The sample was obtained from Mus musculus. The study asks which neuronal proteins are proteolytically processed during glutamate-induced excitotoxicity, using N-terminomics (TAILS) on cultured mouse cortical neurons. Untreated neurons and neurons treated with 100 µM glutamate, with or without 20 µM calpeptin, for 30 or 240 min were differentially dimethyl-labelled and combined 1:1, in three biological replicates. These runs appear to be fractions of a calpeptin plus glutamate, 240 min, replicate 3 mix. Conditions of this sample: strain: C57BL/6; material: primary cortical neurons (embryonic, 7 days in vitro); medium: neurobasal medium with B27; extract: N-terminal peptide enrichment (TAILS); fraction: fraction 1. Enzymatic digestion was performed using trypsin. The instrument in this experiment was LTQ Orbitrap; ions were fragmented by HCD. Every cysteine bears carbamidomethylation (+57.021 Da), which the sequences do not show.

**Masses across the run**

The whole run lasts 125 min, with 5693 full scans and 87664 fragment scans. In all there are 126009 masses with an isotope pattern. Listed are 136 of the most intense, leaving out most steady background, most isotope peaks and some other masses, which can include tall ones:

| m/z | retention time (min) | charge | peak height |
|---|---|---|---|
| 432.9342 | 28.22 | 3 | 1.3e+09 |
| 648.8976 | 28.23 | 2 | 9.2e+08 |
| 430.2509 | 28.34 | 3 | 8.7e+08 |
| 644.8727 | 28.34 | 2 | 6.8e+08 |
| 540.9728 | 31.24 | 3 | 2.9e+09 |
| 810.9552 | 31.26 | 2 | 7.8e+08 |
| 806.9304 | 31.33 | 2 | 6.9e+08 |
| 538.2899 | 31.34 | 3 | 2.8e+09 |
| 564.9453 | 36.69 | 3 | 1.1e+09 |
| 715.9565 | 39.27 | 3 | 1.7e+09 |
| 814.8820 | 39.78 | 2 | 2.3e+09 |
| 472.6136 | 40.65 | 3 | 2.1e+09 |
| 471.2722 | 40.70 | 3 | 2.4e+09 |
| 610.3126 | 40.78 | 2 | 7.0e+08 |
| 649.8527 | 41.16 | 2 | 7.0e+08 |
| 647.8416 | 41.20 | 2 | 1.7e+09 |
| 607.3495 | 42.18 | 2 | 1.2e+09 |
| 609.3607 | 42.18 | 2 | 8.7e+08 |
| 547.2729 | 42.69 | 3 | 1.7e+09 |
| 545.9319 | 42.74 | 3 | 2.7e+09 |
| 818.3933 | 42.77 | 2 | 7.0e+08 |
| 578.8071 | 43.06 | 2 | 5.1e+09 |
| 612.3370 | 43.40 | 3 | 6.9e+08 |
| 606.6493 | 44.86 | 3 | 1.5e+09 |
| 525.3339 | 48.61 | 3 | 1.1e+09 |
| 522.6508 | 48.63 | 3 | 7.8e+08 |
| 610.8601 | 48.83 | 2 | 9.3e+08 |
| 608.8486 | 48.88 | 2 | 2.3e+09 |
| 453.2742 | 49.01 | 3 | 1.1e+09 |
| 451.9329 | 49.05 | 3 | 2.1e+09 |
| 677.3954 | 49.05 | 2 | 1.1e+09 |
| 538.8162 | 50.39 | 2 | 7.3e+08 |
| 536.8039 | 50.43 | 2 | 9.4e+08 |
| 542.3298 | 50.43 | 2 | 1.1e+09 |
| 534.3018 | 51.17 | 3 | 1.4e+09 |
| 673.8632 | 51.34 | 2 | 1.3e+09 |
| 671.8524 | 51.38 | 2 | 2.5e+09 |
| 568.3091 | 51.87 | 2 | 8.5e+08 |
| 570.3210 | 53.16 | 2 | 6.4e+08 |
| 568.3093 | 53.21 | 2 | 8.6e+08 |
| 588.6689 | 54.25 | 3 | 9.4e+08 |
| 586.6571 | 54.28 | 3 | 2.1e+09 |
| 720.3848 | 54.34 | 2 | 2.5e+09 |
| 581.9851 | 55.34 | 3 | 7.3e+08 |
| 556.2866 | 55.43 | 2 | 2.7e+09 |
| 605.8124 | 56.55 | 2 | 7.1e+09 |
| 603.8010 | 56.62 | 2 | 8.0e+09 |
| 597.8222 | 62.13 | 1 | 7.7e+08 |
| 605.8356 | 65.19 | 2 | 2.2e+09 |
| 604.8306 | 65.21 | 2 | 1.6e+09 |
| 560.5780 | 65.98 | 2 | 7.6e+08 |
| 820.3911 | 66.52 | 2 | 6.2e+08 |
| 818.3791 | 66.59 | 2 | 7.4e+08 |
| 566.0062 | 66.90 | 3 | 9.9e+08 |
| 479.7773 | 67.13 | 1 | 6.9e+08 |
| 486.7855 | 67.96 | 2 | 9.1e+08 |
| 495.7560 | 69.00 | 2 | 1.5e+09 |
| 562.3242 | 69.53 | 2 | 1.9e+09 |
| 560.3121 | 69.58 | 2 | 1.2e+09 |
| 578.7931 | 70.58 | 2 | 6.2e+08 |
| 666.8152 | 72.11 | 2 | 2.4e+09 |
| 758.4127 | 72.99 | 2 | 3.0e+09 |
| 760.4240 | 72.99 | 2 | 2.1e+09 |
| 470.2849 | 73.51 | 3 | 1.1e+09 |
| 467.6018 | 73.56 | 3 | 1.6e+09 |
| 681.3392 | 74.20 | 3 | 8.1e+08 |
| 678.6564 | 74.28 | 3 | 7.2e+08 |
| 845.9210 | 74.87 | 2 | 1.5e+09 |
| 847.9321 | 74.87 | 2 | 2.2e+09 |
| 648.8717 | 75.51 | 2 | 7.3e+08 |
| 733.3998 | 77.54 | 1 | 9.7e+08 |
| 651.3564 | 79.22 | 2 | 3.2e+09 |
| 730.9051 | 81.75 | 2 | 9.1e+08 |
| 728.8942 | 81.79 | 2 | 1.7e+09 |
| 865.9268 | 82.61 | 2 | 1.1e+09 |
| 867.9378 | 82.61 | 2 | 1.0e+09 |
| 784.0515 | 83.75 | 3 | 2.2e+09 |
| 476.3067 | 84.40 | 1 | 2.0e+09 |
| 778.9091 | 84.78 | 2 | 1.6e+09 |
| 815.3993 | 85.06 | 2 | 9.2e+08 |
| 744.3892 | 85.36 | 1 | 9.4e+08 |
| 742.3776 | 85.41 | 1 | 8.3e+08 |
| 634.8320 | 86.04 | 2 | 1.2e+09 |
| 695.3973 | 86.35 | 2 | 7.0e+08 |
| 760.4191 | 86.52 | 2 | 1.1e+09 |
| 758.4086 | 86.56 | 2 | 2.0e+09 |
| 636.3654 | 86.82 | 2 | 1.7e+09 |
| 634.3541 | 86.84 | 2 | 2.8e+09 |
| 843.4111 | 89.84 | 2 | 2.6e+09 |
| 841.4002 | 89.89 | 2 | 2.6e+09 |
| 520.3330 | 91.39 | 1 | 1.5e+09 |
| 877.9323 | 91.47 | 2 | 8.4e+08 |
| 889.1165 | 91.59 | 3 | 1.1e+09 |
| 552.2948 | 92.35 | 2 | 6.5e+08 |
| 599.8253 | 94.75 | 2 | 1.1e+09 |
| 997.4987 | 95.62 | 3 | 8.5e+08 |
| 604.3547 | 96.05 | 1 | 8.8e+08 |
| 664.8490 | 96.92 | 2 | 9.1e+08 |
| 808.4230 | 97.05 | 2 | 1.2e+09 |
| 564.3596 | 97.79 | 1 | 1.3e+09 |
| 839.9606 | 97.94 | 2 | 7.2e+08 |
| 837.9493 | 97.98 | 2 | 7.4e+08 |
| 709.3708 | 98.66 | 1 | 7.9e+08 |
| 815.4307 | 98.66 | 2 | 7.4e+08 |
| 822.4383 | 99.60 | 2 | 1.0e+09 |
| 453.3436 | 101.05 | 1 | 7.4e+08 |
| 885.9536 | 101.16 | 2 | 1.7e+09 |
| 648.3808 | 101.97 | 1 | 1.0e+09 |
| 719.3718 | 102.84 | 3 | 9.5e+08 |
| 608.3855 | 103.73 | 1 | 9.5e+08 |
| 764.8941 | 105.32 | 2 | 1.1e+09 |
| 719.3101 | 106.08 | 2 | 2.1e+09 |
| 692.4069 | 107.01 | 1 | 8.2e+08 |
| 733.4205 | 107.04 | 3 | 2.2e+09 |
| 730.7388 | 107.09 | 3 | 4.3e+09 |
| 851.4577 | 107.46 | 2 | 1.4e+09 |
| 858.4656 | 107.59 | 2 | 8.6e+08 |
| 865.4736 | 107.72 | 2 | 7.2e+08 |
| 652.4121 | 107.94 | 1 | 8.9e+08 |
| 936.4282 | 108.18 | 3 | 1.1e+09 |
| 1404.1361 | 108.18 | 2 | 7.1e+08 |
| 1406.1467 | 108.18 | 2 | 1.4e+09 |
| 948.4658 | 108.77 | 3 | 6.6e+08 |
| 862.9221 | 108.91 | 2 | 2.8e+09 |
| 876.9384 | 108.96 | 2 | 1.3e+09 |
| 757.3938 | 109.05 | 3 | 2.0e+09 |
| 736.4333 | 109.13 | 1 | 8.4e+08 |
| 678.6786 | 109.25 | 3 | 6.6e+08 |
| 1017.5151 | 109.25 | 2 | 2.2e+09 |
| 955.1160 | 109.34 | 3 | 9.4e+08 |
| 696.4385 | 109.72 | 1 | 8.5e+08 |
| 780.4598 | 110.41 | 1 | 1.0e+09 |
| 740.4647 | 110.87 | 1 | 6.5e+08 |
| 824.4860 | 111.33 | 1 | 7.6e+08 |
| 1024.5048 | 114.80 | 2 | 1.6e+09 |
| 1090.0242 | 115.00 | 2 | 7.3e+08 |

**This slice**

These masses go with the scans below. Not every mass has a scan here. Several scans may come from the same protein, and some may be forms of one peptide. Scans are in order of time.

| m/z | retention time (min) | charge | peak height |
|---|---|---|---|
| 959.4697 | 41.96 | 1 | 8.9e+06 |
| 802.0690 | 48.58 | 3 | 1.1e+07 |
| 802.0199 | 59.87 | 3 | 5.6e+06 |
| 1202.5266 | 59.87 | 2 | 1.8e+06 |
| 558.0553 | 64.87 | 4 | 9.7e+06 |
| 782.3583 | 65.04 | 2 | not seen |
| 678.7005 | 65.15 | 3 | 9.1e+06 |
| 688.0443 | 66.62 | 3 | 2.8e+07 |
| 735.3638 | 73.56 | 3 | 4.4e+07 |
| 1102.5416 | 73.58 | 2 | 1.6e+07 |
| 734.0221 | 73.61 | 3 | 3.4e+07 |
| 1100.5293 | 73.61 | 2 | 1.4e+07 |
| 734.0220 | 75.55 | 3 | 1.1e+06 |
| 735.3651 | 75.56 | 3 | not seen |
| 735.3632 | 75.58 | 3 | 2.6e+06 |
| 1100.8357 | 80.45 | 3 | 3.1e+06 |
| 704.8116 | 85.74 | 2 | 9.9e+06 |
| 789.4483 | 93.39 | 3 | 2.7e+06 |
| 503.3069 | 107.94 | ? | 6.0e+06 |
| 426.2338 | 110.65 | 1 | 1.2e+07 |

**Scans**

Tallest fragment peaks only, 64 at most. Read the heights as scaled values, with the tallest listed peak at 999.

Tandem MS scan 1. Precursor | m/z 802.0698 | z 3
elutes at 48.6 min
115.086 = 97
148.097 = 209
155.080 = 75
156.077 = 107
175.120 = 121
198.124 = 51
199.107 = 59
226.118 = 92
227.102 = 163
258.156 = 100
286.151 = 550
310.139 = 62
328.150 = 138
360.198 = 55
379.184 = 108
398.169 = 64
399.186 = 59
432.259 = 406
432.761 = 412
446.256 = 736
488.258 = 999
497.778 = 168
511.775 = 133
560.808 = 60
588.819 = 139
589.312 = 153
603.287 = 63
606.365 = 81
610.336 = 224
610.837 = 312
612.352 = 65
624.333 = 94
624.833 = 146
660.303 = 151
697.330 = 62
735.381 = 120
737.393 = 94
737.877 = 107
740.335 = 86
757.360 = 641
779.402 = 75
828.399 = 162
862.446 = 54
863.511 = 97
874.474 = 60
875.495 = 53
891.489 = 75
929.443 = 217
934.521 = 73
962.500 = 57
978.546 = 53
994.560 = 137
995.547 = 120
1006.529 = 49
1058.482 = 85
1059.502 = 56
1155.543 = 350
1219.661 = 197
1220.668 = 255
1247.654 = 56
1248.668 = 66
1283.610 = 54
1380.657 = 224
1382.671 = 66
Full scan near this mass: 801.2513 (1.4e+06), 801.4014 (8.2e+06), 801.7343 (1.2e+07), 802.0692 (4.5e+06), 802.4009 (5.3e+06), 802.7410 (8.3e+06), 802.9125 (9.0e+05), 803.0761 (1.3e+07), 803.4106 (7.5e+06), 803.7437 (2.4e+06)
Sequences that fit: {"SR[Dimethyl]PPPTGK[Dimethyl]M[Oxidation]PGAPETAPGDGAGAGR": "favoured, 80%"}
Source protein: Rho-associated protein kinase (Rock2, F8VPK5), if the peptide is right
Ions assigned: y1 at 175.12, internal-PGA at 226.12, y3-NH3 at 286.15, internal-PET-H2O at 310.14, internal-PET at 328.15, y4 at 360.20, y9++ at 379.18, internal-PGDGA at 398.17, internal-APET at 399.19, y6 at 488.26, y7 at 603.29, internal-PPPTGK[Dimethyl] at 606.37, y8 at 660.30, y9-NH3 at 740.34, y9 at 757.36, y10 at 828.40, y11 at 929.44, y12 at 1058.48, y13 at 1155.54, y15 at 1283.61, y16 at 1380.66

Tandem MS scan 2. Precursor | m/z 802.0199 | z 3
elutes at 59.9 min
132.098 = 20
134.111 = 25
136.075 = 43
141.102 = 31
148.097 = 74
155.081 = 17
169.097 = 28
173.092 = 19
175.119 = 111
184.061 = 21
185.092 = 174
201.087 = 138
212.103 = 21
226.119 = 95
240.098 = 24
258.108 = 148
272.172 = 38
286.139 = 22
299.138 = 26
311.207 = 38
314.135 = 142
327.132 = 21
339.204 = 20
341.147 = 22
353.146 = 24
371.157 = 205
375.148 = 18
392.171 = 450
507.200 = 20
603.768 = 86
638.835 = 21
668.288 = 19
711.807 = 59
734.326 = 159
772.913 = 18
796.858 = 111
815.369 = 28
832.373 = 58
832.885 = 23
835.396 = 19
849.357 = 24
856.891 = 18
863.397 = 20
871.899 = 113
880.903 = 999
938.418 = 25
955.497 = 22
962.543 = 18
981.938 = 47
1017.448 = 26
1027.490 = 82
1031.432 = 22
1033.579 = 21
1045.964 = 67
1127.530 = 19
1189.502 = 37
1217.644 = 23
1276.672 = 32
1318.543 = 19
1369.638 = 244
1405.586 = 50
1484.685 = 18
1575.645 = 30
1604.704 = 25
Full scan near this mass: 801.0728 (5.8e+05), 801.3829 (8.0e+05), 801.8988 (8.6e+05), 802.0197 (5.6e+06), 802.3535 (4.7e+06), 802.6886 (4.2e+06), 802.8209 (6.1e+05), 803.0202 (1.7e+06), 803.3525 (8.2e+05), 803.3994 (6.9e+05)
Sequences that fit: {"[Acetyl]-AAEGASDPAGLSEGSGRDGAVDGCR": "secure, 99%"}
Source protein: Structural maintenance of chromosomes flexible hinge domain-containing protein 1 (Smchd1, Q6P5D8)
Ions assigned: internal-PA-CO at 141.10, internal-PA at 169.10, internal-AE-CO at 173.09, y1 at 175.12, b2 at 185.09, internal-AE at 201.09, internal-PAG at 226.12, internal-AEG-H2O at 240.10, internal-AEG at 258.11, a3 at 286.14, b3 at 314.14, internal-PAGL at 339.20, internal-DPAG at 341.15, b4-H2O at 353.15, b4 at 371.16, y3-NH3 at 375.15, y3 at 392.17, y4 at 507.20, y12++ at 603.77, y13++ at 668.29, y14++ at 711.81, y7 at 734.33, y16++ at 796.86, y17++ at 832.37, y8 at 849.36, y18-H2O++ at 871.90, y18++ at 880.90, y19++ at 938.42, y20++ at 981.94, y21++ at 1017.45, y22++ at 1045.96, y12-NH3 at 1189.50, y13-NH3 at 1318.54, y14-NH3 at 1405.59

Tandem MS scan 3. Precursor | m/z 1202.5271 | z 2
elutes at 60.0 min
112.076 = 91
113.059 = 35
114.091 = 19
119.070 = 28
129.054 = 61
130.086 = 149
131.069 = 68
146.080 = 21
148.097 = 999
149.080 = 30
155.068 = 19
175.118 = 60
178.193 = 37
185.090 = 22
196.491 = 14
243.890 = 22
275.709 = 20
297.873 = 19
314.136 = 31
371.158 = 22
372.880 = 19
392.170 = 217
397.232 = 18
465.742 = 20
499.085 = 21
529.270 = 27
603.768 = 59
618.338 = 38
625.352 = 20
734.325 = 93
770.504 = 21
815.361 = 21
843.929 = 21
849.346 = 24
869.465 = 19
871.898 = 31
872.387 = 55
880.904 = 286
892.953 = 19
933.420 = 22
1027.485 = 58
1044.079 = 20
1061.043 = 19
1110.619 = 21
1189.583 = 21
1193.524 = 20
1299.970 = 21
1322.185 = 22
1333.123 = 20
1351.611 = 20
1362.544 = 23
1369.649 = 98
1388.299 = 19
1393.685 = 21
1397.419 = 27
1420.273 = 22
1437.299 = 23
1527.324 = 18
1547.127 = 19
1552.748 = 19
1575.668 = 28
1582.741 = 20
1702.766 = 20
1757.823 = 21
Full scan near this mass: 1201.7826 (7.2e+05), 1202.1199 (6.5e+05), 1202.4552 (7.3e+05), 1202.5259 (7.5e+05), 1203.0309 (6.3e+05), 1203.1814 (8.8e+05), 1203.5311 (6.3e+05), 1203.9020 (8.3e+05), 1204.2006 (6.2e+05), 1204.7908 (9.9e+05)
Sequences that fit: {"[Acetyl]-AAEGASDPAGLSEGSGRDGAVDGCR": "uncertain, 40%"}
Source protein: Structural maintenance of chromosomes flexible hinge domain-containing protein 1 (Smchd1, Q6P5D8), if the peptide is right
Ions assigned: y1 at 175.12, b2 at 185.09, b3 at 314.14, b4 at 371.16, y3 at 392.17, y12++ at 603.77, y7 at 734.33, y8 at 849.35, y18-H2O++ at 871.90, y18-NH3++ at 872.39, y18++ at 880.90, prec-H2O++ at 1193.52, y16-NH3 at 1575.67

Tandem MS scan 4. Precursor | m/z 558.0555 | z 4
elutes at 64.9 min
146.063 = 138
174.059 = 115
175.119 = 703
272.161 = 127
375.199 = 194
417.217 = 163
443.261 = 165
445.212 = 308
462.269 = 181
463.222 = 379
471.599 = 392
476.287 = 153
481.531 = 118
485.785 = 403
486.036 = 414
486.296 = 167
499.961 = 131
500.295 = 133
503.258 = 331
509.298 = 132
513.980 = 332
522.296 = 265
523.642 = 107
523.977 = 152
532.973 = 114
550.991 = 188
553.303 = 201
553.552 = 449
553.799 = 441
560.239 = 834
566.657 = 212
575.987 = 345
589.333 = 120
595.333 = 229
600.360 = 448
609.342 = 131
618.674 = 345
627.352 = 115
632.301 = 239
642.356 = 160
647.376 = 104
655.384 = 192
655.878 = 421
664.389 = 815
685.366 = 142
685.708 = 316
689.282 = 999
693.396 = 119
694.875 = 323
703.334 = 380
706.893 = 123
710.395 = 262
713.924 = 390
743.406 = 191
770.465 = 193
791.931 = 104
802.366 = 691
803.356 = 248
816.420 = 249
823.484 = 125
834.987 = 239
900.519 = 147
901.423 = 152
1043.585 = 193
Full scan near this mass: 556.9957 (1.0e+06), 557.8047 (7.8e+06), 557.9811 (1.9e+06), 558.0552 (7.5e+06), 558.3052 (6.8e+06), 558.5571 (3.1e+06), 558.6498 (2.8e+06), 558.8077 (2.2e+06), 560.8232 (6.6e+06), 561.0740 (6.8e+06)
Sequences that fit: unidentified

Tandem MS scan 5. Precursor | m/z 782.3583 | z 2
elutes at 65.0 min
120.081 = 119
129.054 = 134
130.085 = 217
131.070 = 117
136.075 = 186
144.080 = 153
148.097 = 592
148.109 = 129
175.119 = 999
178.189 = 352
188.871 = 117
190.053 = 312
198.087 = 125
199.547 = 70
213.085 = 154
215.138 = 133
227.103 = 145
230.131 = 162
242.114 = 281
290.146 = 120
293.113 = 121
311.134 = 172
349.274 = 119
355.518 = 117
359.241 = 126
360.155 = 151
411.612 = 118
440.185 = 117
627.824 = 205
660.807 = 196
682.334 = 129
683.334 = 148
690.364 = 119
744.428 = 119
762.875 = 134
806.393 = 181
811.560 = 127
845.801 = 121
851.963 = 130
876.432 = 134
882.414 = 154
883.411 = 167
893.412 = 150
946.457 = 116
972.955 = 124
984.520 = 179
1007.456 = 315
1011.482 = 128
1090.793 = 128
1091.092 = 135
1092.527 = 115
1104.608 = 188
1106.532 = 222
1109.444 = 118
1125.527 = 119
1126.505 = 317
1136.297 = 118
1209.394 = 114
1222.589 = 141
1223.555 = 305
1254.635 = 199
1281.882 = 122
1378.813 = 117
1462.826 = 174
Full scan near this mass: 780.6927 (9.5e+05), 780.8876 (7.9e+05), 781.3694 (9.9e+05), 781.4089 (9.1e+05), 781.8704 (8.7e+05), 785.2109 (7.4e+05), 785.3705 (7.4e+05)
Sequences that fit: {"[Acetyl]-AQSEVNSVCVASDR": "secure, 99%"}
Source protein: TATA box-binding protein-associated factor RNA polymerase I subunit D (Taf1d, Q9D4V4)
Ions assigned: y1 at 175.12, b2 at 242.11, y2 at 290.15, b3-H2O at 311.13, y3-NH3 at 360.16, y8 at 893.41, y9 at 1007.46, y10 at 1106.53

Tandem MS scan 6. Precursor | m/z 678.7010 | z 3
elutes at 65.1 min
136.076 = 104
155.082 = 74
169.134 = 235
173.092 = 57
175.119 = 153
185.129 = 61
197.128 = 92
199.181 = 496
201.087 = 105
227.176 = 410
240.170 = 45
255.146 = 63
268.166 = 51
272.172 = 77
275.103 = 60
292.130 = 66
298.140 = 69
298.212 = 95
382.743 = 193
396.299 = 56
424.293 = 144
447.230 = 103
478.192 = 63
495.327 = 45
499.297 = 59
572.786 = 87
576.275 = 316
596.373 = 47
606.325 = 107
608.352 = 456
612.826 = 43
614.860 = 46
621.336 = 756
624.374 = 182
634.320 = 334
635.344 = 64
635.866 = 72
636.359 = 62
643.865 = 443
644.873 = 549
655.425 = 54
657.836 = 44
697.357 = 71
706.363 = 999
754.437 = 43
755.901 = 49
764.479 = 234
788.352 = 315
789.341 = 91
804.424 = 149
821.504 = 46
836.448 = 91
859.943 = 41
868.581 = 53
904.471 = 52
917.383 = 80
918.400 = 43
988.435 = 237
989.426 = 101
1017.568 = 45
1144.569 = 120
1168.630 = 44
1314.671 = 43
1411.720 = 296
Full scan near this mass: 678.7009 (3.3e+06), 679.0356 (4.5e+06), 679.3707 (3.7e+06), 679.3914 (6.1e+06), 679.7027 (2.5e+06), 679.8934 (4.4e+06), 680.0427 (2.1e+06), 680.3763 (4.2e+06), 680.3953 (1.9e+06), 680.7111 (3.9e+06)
Sequences that fit: {"LLAEPVPGIK[Dimethyl]AEPDESNAR": "probable, 90%"}
Source protein: Ubiquitin-conjugating enzyme E2 N (Ube2n, P61089)
Ions assigned: internal-PG at 155.08, internal-PV-CO at 169.13, internal-AE-CO at 173.09, y1 at 175.12, internal-LA at 185.13, internal-PV at 197.13, a2 at 199.18, internal-AE at 201.09, b2 at 227.18, internal-PGI at 268.17, internal-AEP at 298.14, b3 at 298.21, internal-PGIK[Dimethyl] at 424.29, y4 at 447.23, internal-PGIK[Dimethyl]A at 495.33, y10++ at 572.79, y5 at 576.28, b12-H2O++ at 614.86, internal-PGIK[Dimethyl]AE at 624.37, y12++ at 657.84, y13-H2O++ at 697.36, y13++ at 706.36, y14++ at 755.90, y7 at 788.35, y15++ at 804.42, y16-H2O++ at 859.94, y17++ at 904.47, y8 at 917.38, y9 at 988.44, y10 at 1144.57, y12 at 1314.67, y13 at 1411.72

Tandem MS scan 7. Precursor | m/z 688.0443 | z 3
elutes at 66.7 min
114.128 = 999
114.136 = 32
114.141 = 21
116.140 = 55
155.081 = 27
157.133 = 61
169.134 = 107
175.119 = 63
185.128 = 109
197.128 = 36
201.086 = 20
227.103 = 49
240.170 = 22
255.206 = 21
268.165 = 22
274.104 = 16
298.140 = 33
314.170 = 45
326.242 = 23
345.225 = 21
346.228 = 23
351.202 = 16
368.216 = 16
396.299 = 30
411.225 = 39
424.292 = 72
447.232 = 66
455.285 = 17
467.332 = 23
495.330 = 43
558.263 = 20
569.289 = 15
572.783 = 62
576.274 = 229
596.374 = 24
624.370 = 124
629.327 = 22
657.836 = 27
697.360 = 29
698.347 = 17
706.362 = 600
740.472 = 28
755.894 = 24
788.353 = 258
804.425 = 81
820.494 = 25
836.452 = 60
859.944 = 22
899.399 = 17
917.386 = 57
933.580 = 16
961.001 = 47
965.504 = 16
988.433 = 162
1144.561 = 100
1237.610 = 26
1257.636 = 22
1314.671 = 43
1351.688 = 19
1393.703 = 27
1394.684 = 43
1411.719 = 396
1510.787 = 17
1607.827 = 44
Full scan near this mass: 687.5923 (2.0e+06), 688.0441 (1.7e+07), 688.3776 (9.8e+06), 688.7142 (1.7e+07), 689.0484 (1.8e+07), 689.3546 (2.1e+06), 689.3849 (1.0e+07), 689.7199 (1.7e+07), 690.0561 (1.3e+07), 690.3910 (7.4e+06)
Compared with scan 6, the neutral mass is about 28.03 Da heavier. Recurring here: scan 6's y10, y10++, y12, y12++, y13, y13++, y14++ and y15++. Shifted by that mass: scan 6's b2 to 255.21, b3 to 326.24.
Sequences that fit: {"[Dimethyl]-LLAEPVPGIK[Dimethyl]AEPDESNAR": "probable, 90%"}
Source protein: Ubiquitin-conjugating enzyme E2 N (Ube2n, P61089)
Ions assigned: a1 at 114.13, internal-PG at 155.08, internal-LA-CO at 157.13, internal-PV-CO at 169.13, y1 at 175.12, internal-LA at 185.13, internal-PV at 197.13, internal-AE at 201.09, internal-EP at 227.10, b2 at 255.21, internal-PGI at 268.17, internal-AEP at 298.14, internal-LAE at 314.17, b3 at 326.24, internal-PVPG at 351.20, internal-LAEP at 411.23, internal-PGIK[Dimethyl] at 424.29, y4 at 447.23, b4 at 455.29, internal-PGIK[Dimethyl]A at 495.33, y5-H2O at 558.26, y10++ at 572.78, y5 at 576.27, internal-PGIK[Dimethyl]AE at 624.37, y11++ at 629.33, y12++ at 657.84, y13-H2O++ at 697.36, y13++ at 706.36, y14++ at 755.89, y7 at 788.35, y15++ at 804.43, y16-H2O++ at 859.94, y8-H2O at 899.40, y8 at 917.39, y18++ at 961.00, y9 at 988.43, y10 at 1144.56, y11 at 1257.64, y12 at 1314.67, y13-H2O at 1393.70, y13-NH3 at 1394.68, y13 at 1411.72, y14 at 1510.79, y15 at 1607.83

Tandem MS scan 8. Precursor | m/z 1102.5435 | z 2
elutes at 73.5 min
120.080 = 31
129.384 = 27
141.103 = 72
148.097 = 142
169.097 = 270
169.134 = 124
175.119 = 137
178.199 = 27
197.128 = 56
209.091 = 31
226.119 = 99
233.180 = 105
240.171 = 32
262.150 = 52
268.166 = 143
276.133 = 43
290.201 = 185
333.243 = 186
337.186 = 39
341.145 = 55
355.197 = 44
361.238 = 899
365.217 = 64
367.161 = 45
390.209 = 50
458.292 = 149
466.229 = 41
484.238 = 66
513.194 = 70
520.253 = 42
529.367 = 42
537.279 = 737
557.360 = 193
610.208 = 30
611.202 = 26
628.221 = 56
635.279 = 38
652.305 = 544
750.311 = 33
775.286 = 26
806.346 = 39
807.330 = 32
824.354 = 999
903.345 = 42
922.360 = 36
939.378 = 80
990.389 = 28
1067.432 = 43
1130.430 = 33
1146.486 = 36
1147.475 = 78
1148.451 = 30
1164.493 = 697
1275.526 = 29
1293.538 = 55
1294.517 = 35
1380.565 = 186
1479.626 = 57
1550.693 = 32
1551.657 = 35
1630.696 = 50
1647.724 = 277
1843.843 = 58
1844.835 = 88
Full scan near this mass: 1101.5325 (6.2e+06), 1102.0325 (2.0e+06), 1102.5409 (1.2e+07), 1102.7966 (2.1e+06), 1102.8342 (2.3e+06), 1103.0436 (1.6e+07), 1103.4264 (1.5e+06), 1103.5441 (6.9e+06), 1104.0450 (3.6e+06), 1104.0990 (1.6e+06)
Sequences that fit: {"[Dimethyl:2H(4)]-VTGAPVPAVSEPQDGDDFQSR": "probable, 90%"}
Source protein: Small ribosomal subunit protein uS2m (Mrps2, Q924T2)
Ions assigned: F immonium at 120.08, internal-AP-CO at 141.10, internal-AP at 169.10, internal-PV-CO at 169.13, y1 at 175.12, internal-PV at 197.13, internal-PQ at 226.12, b2 at 233.18, y2 at 262.15, internal-APV at 268.17, internal-FQ at 276.13, b3 at 290.20, a4 at 333.24, internal-PQD at 341.15, internal-PAVS at 355.20, b4 at 361.24, internal-APVP at 365.22, y3 at 390.21, b5 at 458.29, internal-PAVSE at 484.24, internal-PQDGD at 513.19, y4-NH3 at 520.25, a6 at 529.37, y4 at 537.28, b6 at 557.36, internal-PQDGDD at 628.22, y5-NH3 at 635.28, y5 at 652.31, y6-NH3 at 750.31, y7-H2O at 806.35, y7-NH3 at 807.33, y7 at 824.35, y8-NH3 at 922.36, y8 at 939.38, y9 at 1067.43, y10-H2O at 1146.49, y10-NH3 at 1147.48, y10 at 1164.49, y11-H2O at 1275.53, y11 at 1293.54, y12 at 1380.57, y13 at 1479.63, y15-NH3 at 1630.70, y15 at 1647.72, y17 at 1843.84, y17 iso1 at 1844.84

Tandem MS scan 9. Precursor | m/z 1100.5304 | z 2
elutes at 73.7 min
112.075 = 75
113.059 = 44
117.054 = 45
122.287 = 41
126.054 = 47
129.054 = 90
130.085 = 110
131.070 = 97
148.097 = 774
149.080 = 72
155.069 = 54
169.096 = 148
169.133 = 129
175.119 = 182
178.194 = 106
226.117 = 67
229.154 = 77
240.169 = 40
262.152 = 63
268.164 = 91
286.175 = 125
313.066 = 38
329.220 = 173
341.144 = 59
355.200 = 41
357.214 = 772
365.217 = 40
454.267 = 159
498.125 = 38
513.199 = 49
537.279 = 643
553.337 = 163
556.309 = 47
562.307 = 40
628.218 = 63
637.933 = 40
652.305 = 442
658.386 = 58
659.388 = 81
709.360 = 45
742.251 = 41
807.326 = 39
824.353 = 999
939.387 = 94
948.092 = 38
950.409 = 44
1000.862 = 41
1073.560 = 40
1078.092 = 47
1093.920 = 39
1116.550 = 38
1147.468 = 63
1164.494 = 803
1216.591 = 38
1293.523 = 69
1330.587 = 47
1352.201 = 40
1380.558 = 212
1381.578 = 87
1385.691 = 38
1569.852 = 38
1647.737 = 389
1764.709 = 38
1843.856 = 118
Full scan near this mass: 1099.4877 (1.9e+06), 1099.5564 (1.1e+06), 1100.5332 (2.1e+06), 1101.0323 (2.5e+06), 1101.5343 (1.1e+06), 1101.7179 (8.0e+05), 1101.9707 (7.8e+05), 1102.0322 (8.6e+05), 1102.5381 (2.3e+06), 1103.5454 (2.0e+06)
Against scan 8, this peptide measures about 4.03 Da lighter. The peaks in common include that scan's y5, y7, y8, y10, y11, y12, y15 and y17. Moved by the same mass: scan 8's b2 to 229.15, b3 to 286.18, b4 to 357.21, b5 to 454.27, b6 to 553.34.
Sequences that fit: {"[Dimethyl]-VTGAPVPAVSEPQDGDDFQSR": "probable, 90%"}
Source protein: Small ribosomal subunit protein uS2m (Mrps2, Q924T2)
Ions assigned: internal-AP at 169.10, y1 at 175.12, internal-PQ at 226.12, b2 at 229.15, y2 at 262.15, b3-H2O at 268.16, b3 at 286.18, a4 at 329.22, internal-PQD at 341.14, internal-PAVS at 355.20, b4 at 357.21, internal-APVP at 365.22, b5 at 454.27, y4 at 537.28, b6 at 553.34, internal-PQDGDD at 628.22, y5 at 652.31, y7-NH3 at 807.33, y7 at 824.35, y8 at 939.39, y10-NH3 at 1147.47, y10 at 1164.49, y11 at 1293.52, y12 at 1380.56, y15 at 1647.74, y17 at 1843.86

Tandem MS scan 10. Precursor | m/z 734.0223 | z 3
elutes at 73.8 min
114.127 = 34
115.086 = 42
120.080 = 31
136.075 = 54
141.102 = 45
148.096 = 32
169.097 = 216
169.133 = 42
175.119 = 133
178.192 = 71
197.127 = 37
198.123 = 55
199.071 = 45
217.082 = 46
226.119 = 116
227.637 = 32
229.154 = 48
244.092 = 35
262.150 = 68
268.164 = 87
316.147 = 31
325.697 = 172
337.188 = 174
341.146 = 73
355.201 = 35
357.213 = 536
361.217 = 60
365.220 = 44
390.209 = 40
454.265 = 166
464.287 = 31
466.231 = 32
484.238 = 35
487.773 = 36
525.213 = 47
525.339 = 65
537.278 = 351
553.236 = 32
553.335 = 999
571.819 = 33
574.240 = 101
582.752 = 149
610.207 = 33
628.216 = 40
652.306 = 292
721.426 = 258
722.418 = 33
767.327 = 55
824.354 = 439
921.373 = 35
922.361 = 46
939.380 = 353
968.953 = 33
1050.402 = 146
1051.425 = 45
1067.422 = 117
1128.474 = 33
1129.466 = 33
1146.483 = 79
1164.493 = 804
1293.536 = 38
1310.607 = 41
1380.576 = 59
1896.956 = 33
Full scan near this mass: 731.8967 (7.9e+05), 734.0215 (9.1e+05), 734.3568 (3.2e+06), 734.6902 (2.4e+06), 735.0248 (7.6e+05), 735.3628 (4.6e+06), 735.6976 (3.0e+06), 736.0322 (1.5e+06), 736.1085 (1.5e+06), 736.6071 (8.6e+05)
The same neutral mass as scan 9, in a different charge state and at about the same time. Shared peaks include that scan's y2, y4, y5, y7, y8, y10, y11 and y12.
Sequences that fit: {"[Dimethyl]-VTGAPVPAVSEPQDGDDFQSR": "probable, 90%"}
Source protein: Small ribosomal subunit protein uS2m (Mrps2, Q924T2)
Ions assigned: F immonium at 120.08, internal-AP-CO at 141.10, internal-AP at 169.10, internal-PV-CO at 169.13, y1 at 175.12, internal-PV at 197.13, internal-PQ-CO at 198.12, internal-SE-H2O at 199.07, internal-SE at 217.08, internal-PQ at 226.12, b2 at 229.15, internal-QD at 244.09, y2 at 262.15, b3-H2O at 268.16, internal-PQD at 341.15, b4 at 357.21, internal-APVP at 365.22, y3 at 390.21, b5 at 454.27, internal-PVPAV at 464.29, internal-PAVSE at 484.24, y9-H2O++ at 525.21, a6 at 525.34, y4 at 537.28, b6 at 553.34, y10-NH3++ at 574.24, y10++ at 582.75, y5 at 652.31, b8 at 721.43, y6 at 767.33, y7 at 824.35, y8-H2O at 921.37, y8-NH3 at 922.36, y8 at 939.38, y10-H2O at 1146.48, y10 at 1164.49, y11 at 1293.54, y12 at 1380.58

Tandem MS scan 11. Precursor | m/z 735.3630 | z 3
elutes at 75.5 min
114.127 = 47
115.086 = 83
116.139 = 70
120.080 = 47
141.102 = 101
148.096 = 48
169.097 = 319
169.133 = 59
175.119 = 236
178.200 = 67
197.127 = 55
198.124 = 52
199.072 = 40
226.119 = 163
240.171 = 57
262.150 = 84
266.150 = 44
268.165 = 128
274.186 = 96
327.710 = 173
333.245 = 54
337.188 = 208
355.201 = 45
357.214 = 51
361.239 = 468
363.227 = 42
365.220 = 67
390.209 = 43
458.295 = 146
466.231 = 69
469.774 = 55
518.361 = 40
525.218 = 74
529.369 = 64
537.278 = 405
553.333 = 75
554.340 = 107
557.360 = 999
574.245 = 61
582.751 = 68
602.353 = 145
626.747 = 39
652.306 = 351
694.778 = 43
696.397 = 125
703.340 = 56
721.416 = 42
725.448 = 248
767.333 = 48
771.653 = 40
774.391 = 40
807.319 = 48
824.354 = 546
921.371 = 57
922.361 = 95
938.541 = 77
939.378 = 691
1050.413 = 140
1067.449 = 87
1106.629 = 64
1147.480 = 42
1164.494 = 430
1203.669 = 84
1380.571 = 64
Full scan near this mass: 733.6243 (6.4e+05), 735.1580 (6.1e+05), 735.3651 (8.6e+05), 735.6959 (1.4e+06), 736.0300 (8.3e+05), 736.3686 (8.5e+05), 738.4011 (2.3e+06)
Same neutral mass as scan 8, at another charge, but 2 min later. The peaks in common include that scan's y3, y4, y5, y7, y8, y9, y10 and y12.
Sequences that fit: {"[Dimethyl:2H(4)]-VTGAPVPAVSEPQDGDDFQSR": "probable, 90%"}
Source protein: Small ribosomal subunit protein uS2m (Mrps2, Q924T2)
Ions assigned: F immonium at 120.08, internal-AP-CO at 141.10, internal-AP at 169.10, internal-PV-CO at 169.13, y1 at 175.12, internal-PV at 197.13, internal-PQ-CO at 198.12, internal-PQ at 226.12, y2 at 262.15, internal-APV at 268.17, a4 at 333.25, internal-PAVS at 355.20, b4 at 361.24, internal-APVP at 365.22, y3 at 390.21, b5 at 458.30, y9-H2O++ at 525.22, a6 at 529.37, y4 at 537.28, b6 at 557.36, y10++ at 582.75, y5 at 652.31, b8 at 725.45, y6 at 767.33, y7 at 824.35, y8-H2O at 921.37, y8-NH3 at 922.36, y8 at 939.38, y9-NH3 at 1050.41, y9 at 1067.45, y10 at 1164.49, y12 at 1380.57

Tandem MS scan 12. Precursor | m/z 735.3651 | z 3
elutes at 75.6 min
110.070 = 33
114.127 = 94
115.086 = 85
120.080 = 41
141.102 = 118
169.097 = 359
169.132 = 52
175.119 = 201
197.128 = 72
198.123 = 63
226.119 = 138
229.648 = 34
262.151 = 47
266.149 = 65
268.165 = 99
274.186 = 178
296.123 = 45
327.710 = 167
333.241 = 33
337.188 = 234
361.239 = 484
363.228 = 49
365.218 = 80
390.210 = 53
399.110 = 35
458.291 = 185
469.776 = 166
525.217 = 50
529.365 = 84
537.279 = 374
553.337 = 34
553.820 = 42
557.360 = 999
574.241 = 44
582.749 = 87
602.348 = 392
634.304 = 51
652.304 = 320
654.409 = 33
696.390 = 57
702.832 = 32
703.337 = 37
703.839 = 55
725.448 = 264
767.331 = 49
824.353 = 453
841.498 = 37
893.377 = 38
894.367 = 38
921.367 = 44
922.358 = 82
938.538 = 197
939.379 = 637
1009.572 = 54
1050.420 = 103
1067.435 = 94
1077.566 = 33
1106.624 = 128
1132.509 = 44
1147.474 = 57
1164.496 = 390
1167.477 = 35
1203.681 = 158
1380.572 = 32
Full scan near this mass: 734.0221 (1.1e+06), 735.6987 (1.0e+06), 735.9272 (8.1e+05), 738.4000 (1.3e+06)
Same neutral mass as scan 8, in a different charge state, but 2 min later. The peaks in common include that scan's y3, y4, y5, y7, y8, y9, y10 and y12.
Sequences that fit: {"[Dimethyl:2H(4)]-VTGAPVPAVSEPQDGDDFQSR": "probable, 90%"}
Source protein: Small ribosomal subunit protein uS2m (Mrps2, Q924T2)
Ions assigned: F immonium at 120.08, internal-AP-CO at 141.10, internal-AP at 169.10, internal-PV-CO at 169.13, y1 at 175.12, internal-PV at 197.13, internal-PQ-CO at 198.12, internal-PQ at 226.12, y2 at 262.15, internal-APV at 268.17, a4 at 333.24, b4 at 361.24, internal-APVP at 365.22, y3 at 390.21, b5 at 458.29, y9-H2O++ at 525.22, a6 at 529.37, y4 at 537.28, b6 at 557.36, y10-NH3++ at 574.24, y10++ at 582.75, y5 at 652.30, b7 at 654.41, b8 at 725.45, y6 at 767.33, y7 at 824.35, y8-H2O at 921.37, y8-NH3 at 922.36, y8 at 939.38, y9-NH3 at 1050.42, y9 at 1067.44, y10-NH3 at 1147.47, y10 at 1164.50, y12 at 1380.57

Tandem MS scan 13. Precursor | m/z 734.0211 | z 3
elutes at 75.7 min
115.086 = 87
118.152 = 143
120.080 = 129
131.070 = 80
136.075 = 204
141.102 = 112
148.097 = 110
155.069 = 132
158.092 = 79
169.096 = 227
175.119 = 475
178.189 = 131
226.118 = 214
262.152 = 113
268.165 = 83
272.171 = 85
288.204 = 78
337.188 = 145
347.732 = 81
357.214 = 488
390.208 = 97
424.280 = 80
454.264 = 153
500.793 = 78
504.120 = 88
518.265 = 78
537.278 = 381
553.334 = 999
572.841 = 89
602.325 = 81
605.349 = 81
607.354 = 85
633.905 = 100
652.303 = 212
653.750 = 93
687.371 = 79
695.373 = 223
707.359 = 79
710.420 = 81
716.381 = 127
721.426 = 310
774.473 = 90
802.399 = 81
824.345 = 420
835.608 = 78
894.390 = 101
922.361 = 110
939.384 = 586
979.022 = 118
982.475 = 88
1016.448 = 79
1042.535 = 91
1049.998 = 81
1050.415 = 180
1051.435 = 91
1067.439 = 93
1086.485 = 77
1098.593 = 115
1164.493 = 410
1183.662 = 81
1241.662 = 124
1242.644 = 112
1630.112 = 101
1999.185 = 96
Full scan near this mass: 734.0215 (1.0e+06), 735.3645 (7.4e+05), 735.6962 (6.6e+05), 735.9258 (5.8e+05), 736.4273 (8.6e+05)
Same precursor as scan 10, but 2 min later. Recurring here: that scan's y1, y2, y3, y4, y5, y7, y8 and y10.
Sequences that fit: {"[Dimethyl]-VTGAPVPAVSEPQDGDDFQSR": "probable, 90%"}
Source protein: Small ribosomal subunit protein uS2m (Mrps2, Q924T2)
Ions assigned: F immonium at 120.08, internal-AP-CO at 141.10, y1-NH3 at 158.09, internal-AP at 169.10, y1 at 175.12, internal-PQ at 226.12, y2 at 262.15, b3-H2O at 268.17, b4 at 357.21, y3 at 390.21, b5 at 454.26, y4 at 537.28, b6 at 553.33, y5 at 652.30, b8 at 721.43, y7 at 824.35, y8-NH3 at 922.36, y8 at 939.38, y9-NH3 at 1050.42, y9 at 1067.44, y10 at 1164.49

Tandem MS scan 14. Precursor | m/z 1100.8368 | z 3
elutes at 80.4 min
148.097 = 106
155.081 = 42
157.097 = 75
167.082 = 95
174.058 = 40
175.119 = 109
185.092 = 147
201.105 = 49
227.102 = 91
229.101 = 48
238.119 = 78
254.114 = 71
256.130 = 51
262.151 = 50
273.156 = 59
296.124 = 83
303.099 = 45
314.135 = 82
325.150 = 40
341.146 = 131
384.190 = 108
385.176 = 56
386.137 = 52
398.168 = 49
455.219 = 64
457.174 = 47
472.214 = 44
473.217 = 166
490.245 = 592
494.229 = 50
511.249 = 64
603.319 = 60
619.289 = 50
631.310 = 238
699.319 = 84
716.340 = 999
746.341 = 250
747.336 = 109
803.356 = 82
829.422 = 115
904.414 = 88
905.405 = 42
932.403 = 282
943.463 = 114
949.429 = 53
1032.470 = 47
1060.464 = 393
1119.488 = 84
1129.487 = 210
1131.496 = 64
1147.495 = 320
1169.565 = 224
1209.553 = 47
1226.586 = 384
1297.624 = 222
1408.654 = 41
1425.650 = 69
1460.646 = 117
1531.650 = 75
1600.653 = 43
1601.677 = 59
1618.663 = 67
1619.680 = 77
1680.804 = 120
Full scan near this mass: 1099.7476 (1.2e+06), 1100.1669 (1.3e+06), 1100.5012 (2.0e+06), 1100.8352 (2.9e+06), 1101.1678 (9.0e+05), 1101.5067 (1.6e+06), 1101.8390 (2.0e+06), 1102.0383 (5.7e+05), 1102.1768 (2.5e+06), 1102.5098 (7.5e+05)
Sequences that fit: {"[Dimethyl]-M[Oxidation]ETAK[Dimethyl]DGEQSPSEASPSAQAGPENIPEPMSR": "uncertain, 40%"}
Source protein: Trafficking protein particle complex subunit 12 (Trappc12, Q8K2L8), if the peptide is right
Ions assigned: internal-GP at 155.08, internal-SP-CO at 157.10, internal-SP-H2O at 167.08, y1 at 175.12, internal-SP at 185.09, internal-PM-CO at 201.11, internal-PE at 227.10, internal-PM at 229.10, internal-ASP-H2O at 238.12, internal-ASP at 256.13, y2 at 262.15, internal-PSE-H2O at 296.12, internal-PSE at 314.14, internal-PEN at 341.15, internal-PSAQ at 384.19, internal-GPEN at 398.17, y4-NH3 at 473.22, y4 at 490.25, y5 at 619.29, y6-NH3 at 699.32, y6 at 716.34, y7 at 829.42, y8 at 943.46, b10-H2O at 1131.50, y10 at 1169.57, y11-NH3 at 1209.55, y11 at 1226.59, y12 at 1297.62, y13-NH3 at 1408.65, y16 at 1680.80

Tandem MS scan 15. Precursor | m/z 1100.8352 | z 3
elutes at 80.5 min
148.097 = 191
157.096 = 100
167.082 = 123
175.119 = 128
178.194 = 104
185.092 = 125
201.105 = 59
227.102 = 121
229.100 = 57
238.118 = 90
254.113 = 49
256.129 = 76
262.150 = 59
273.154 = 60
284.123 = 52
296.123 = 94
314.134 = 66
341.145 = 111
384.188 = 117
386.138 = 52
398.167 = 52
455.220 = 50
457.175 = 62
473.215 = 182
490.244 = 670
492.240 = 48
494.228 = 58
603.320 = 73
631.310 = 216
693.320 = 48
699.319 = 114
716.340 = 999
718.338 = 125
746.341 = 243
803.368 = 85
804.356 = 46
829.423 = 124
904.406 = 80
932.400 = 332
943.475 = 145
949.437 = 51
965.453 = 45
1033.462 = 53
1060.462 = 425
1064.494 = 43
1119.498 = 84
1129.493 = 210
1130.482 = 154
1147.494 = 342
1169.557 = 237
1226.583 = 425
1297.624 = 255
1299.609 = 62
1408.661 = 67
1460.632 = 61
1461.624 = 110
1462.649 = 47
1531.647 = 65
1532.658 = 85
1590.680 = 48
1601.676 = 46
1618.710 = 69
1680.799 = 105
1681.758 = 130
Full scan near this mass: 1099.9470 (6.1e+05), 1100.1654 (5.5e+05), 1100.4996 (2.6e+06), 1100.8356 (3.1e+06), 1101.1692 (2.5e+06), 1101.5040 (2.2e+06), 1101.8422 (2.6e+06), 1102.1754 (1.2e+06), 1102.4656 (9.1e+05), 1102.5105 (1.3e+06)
Sequences that fit: {"[Dimethyl]-M[Oxidation]ETAK[Dimethyl]DGEQSPSEASPSAQAGPENIPEPMSR": "uncertain, 40%"}
Source protein: Trafficking protein particle complex subunit 12 (Trappc12, Q8K2L8), if the peptide is right
Ions assigned: internal-SP-CO at 157.10, internal-SP-H2O at 167.08, y1 at 175.12, internal-SP at 185.09, internal-PM-CO at 201.11, internal-PE at 227.10, internal-PM at 229.10, internal-ASP-H2O at 238.12, internal-ASP at 256.13, y2 at 262.15, internal-GPE at 284.12, internal-PSE-H2O at 296.12, internal-PSE at 314.13, internal-PEN at 341.15, internal-PSAQ at 384.19, internal-GPEN at 398.17, y4-NH3 at 473.22, y4 at 490.24, y6-NH3 at 699.32, y6 at 716.34, y7 at 829.42, y8 at 943.48, y10 at 1169.56, y11 at 1226.58, y12 at 1297.62, y13-NH3 at 1408.66, b13 at 1462.65, y16 at 1680.80

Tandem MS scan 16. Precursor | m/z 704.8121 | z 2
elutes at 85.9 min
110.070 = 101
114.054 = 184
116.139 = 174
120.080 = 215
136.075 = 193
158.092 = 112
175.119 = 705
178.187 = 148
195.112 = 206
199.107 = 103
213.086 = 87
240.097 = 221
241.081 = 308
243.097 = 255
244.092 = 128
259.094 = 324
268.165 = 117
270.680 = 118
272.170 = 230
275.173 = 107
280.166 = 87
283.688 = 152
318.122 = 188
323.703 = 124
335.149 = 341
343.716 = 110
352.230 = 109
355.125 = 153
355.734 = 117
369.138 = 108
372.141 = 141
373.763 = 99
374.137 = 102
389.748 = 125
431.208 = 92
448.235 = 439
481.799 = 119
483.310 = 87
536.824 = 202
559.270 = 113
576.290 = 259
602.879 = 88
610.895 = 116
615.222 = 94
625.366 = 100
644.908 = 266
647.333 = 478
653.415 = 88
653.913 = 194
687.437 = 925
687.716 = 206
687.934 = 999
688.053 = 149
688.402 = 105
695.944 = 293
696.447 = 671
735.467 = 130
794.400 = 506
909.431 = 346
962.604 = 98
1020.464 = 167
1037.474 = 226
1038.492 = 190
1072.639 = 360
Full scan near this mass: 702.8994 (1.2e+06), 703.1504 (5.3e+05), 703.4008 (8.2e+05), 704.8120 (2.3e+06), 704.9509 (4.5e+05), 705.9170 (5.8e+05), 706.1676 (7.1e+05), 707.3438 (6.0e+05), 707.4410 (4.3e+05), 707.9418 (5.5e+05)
Sequences that fit: {"[Acetyl]-AEEQDFAQLCR": "secure, 99%"}
Source protein: Kelch-like protein 22 (Klhl22, Q99JN2)
Ions assigned: b1 at 114.05, F immonium at 120.08, y1-NH3 at 158.09, y1 at 175.12, b2 at 243.10, y2-NH3 at 318.12, y2 at 335.15, b3 at 372.14, y3-NH3 at 431.21, y3 at 448.24, y4-NH3 at 559.27, y4 at 576.29, b5 at 615.22, y5 at 647.33, y6 at 794.40, y7 at 909.43, y8-NH3 at 1020.46, y8 at 1037.47

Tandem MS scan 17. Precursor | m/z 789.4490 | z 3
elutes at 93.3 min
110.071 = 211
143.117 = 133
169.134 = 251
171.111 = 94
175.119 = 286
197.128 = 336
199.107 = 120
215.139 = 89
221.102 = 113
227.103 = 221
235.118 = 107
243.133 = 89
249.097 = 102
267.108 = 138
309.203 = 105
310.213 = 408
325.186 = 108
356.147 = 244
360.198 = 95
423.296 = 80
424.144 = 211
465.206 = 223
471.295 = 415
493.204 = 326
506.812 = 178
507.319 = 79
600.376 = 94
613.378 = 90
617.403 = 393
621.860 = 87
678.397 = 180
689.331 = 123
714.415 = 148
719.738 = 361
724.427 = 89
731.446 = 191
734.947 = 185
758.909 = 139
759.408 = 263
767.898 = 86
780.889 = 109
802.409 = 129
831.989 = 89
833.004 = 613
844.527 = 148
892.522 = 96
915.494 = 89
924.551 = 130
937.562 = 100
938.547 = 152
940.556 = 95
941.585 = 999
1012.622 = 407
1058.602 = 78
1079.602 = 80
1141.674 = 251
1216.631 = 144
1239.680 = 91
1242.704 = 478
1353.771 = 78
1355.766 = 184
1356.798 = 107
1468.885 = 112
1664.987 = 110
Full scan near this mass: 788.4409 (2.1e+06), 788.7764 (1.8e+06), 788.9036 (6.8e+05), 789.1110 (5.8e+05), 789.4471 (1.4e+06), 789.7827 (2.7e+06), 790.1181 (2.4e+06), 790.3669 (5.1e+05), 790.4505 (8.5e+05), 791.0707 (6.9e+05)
Sequences that fit: no reliable match

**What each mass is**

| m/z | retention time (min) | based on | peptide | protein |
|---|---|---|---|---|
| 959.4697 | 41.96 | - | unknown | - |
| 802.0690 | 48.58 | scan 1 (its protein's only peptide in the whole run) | SR[Dimethyl]PPPTGK[Dimethyl]M[Oxidation]PGAPETAPGDGAGAGR (uncertain) | Rock2, if the peptide is right (rests on one peptide) |
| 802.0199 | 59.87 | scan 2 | [Acetyl]-AAEGASDPAGLSEGSGRDGAVDGCR | Smchd1 |
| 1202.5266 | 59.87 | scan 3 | [Acetyl]-AAEGASDPAGLSEGSGRDGAVDGCR (only a guess) | Smchd1, if the peptide is right |
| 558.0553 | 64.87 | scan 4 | unknown | - |
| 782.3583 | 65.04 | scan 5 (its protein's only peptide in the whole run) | [Acetyl]-AQSEVNSVCVASDR | Taf1d (rests on one peptide) |
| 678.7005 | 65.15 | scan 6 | LLAEPVPGIK[Dimethyl]AEPDESNAR | Ube2n |
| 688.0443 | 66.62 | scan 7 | [Dimethyl]-LLAEPVPGIK[Dimethyl]AEPDESNAR | Ube2n |
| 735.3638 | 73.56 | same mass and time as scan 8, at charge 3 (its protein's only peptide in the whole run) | [Dimethyl:2H(4)]-VTGAPVPAVSEPQDGDDFQSR | Mrps2 (rests on one peptide) |
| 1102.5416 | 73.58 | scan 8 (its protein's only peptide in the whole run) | [Dimethyl:2H(4)]-VTGAPVPAVSEPQDGDDFQSR | Mrps2 (rests on one peptide) |
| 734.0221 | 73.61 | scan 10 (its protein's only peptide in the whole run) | [Dimethyl]-VTGAPVPAVSEPQDGDDFQSR | Mrps2 (rests on one peptide) |
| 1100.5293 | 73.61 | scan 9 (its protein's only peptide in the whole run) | [Dimethyl]-VTGAPVPAVSEPQDGDDFQSR | Mrps2 (rests on one peptide) |
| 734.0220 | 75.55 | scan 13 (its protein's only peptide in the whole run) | [Dimethyl]-VTGAPVPAVSEPQDGDDFQSR | Mrps2 (rests on one peptide) |
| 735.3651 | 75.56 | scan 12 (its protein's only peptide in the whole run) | [Dimethyl:2H(4)]-VTGAPVPAVSEPQDGDDFQSR | Mrps2 (rests on one peptide) |
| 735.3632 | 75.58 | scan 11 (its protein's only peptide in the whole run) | [Dimethyl:2H(4)]-VTGAPVPAVSEPQDGDDFQSR | Mrps2 (rests on one peptide) |
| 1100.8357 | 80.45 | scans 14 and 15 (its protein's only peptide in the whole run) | [Dimethyl]-M[Oxidation]ETAK[Dimethyl]DGEQSPSEASPSAQAGPENIPEPMSR (only a guess) | Trappc12, if the peptide is right (rests on one peptide) |
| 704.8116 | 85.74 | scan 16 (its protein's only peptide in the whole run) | [Acetyl]-AEEQDFAQLCR | Klhl22 (rests on one peptide) |
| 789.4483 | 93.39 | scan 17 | unknown | - |
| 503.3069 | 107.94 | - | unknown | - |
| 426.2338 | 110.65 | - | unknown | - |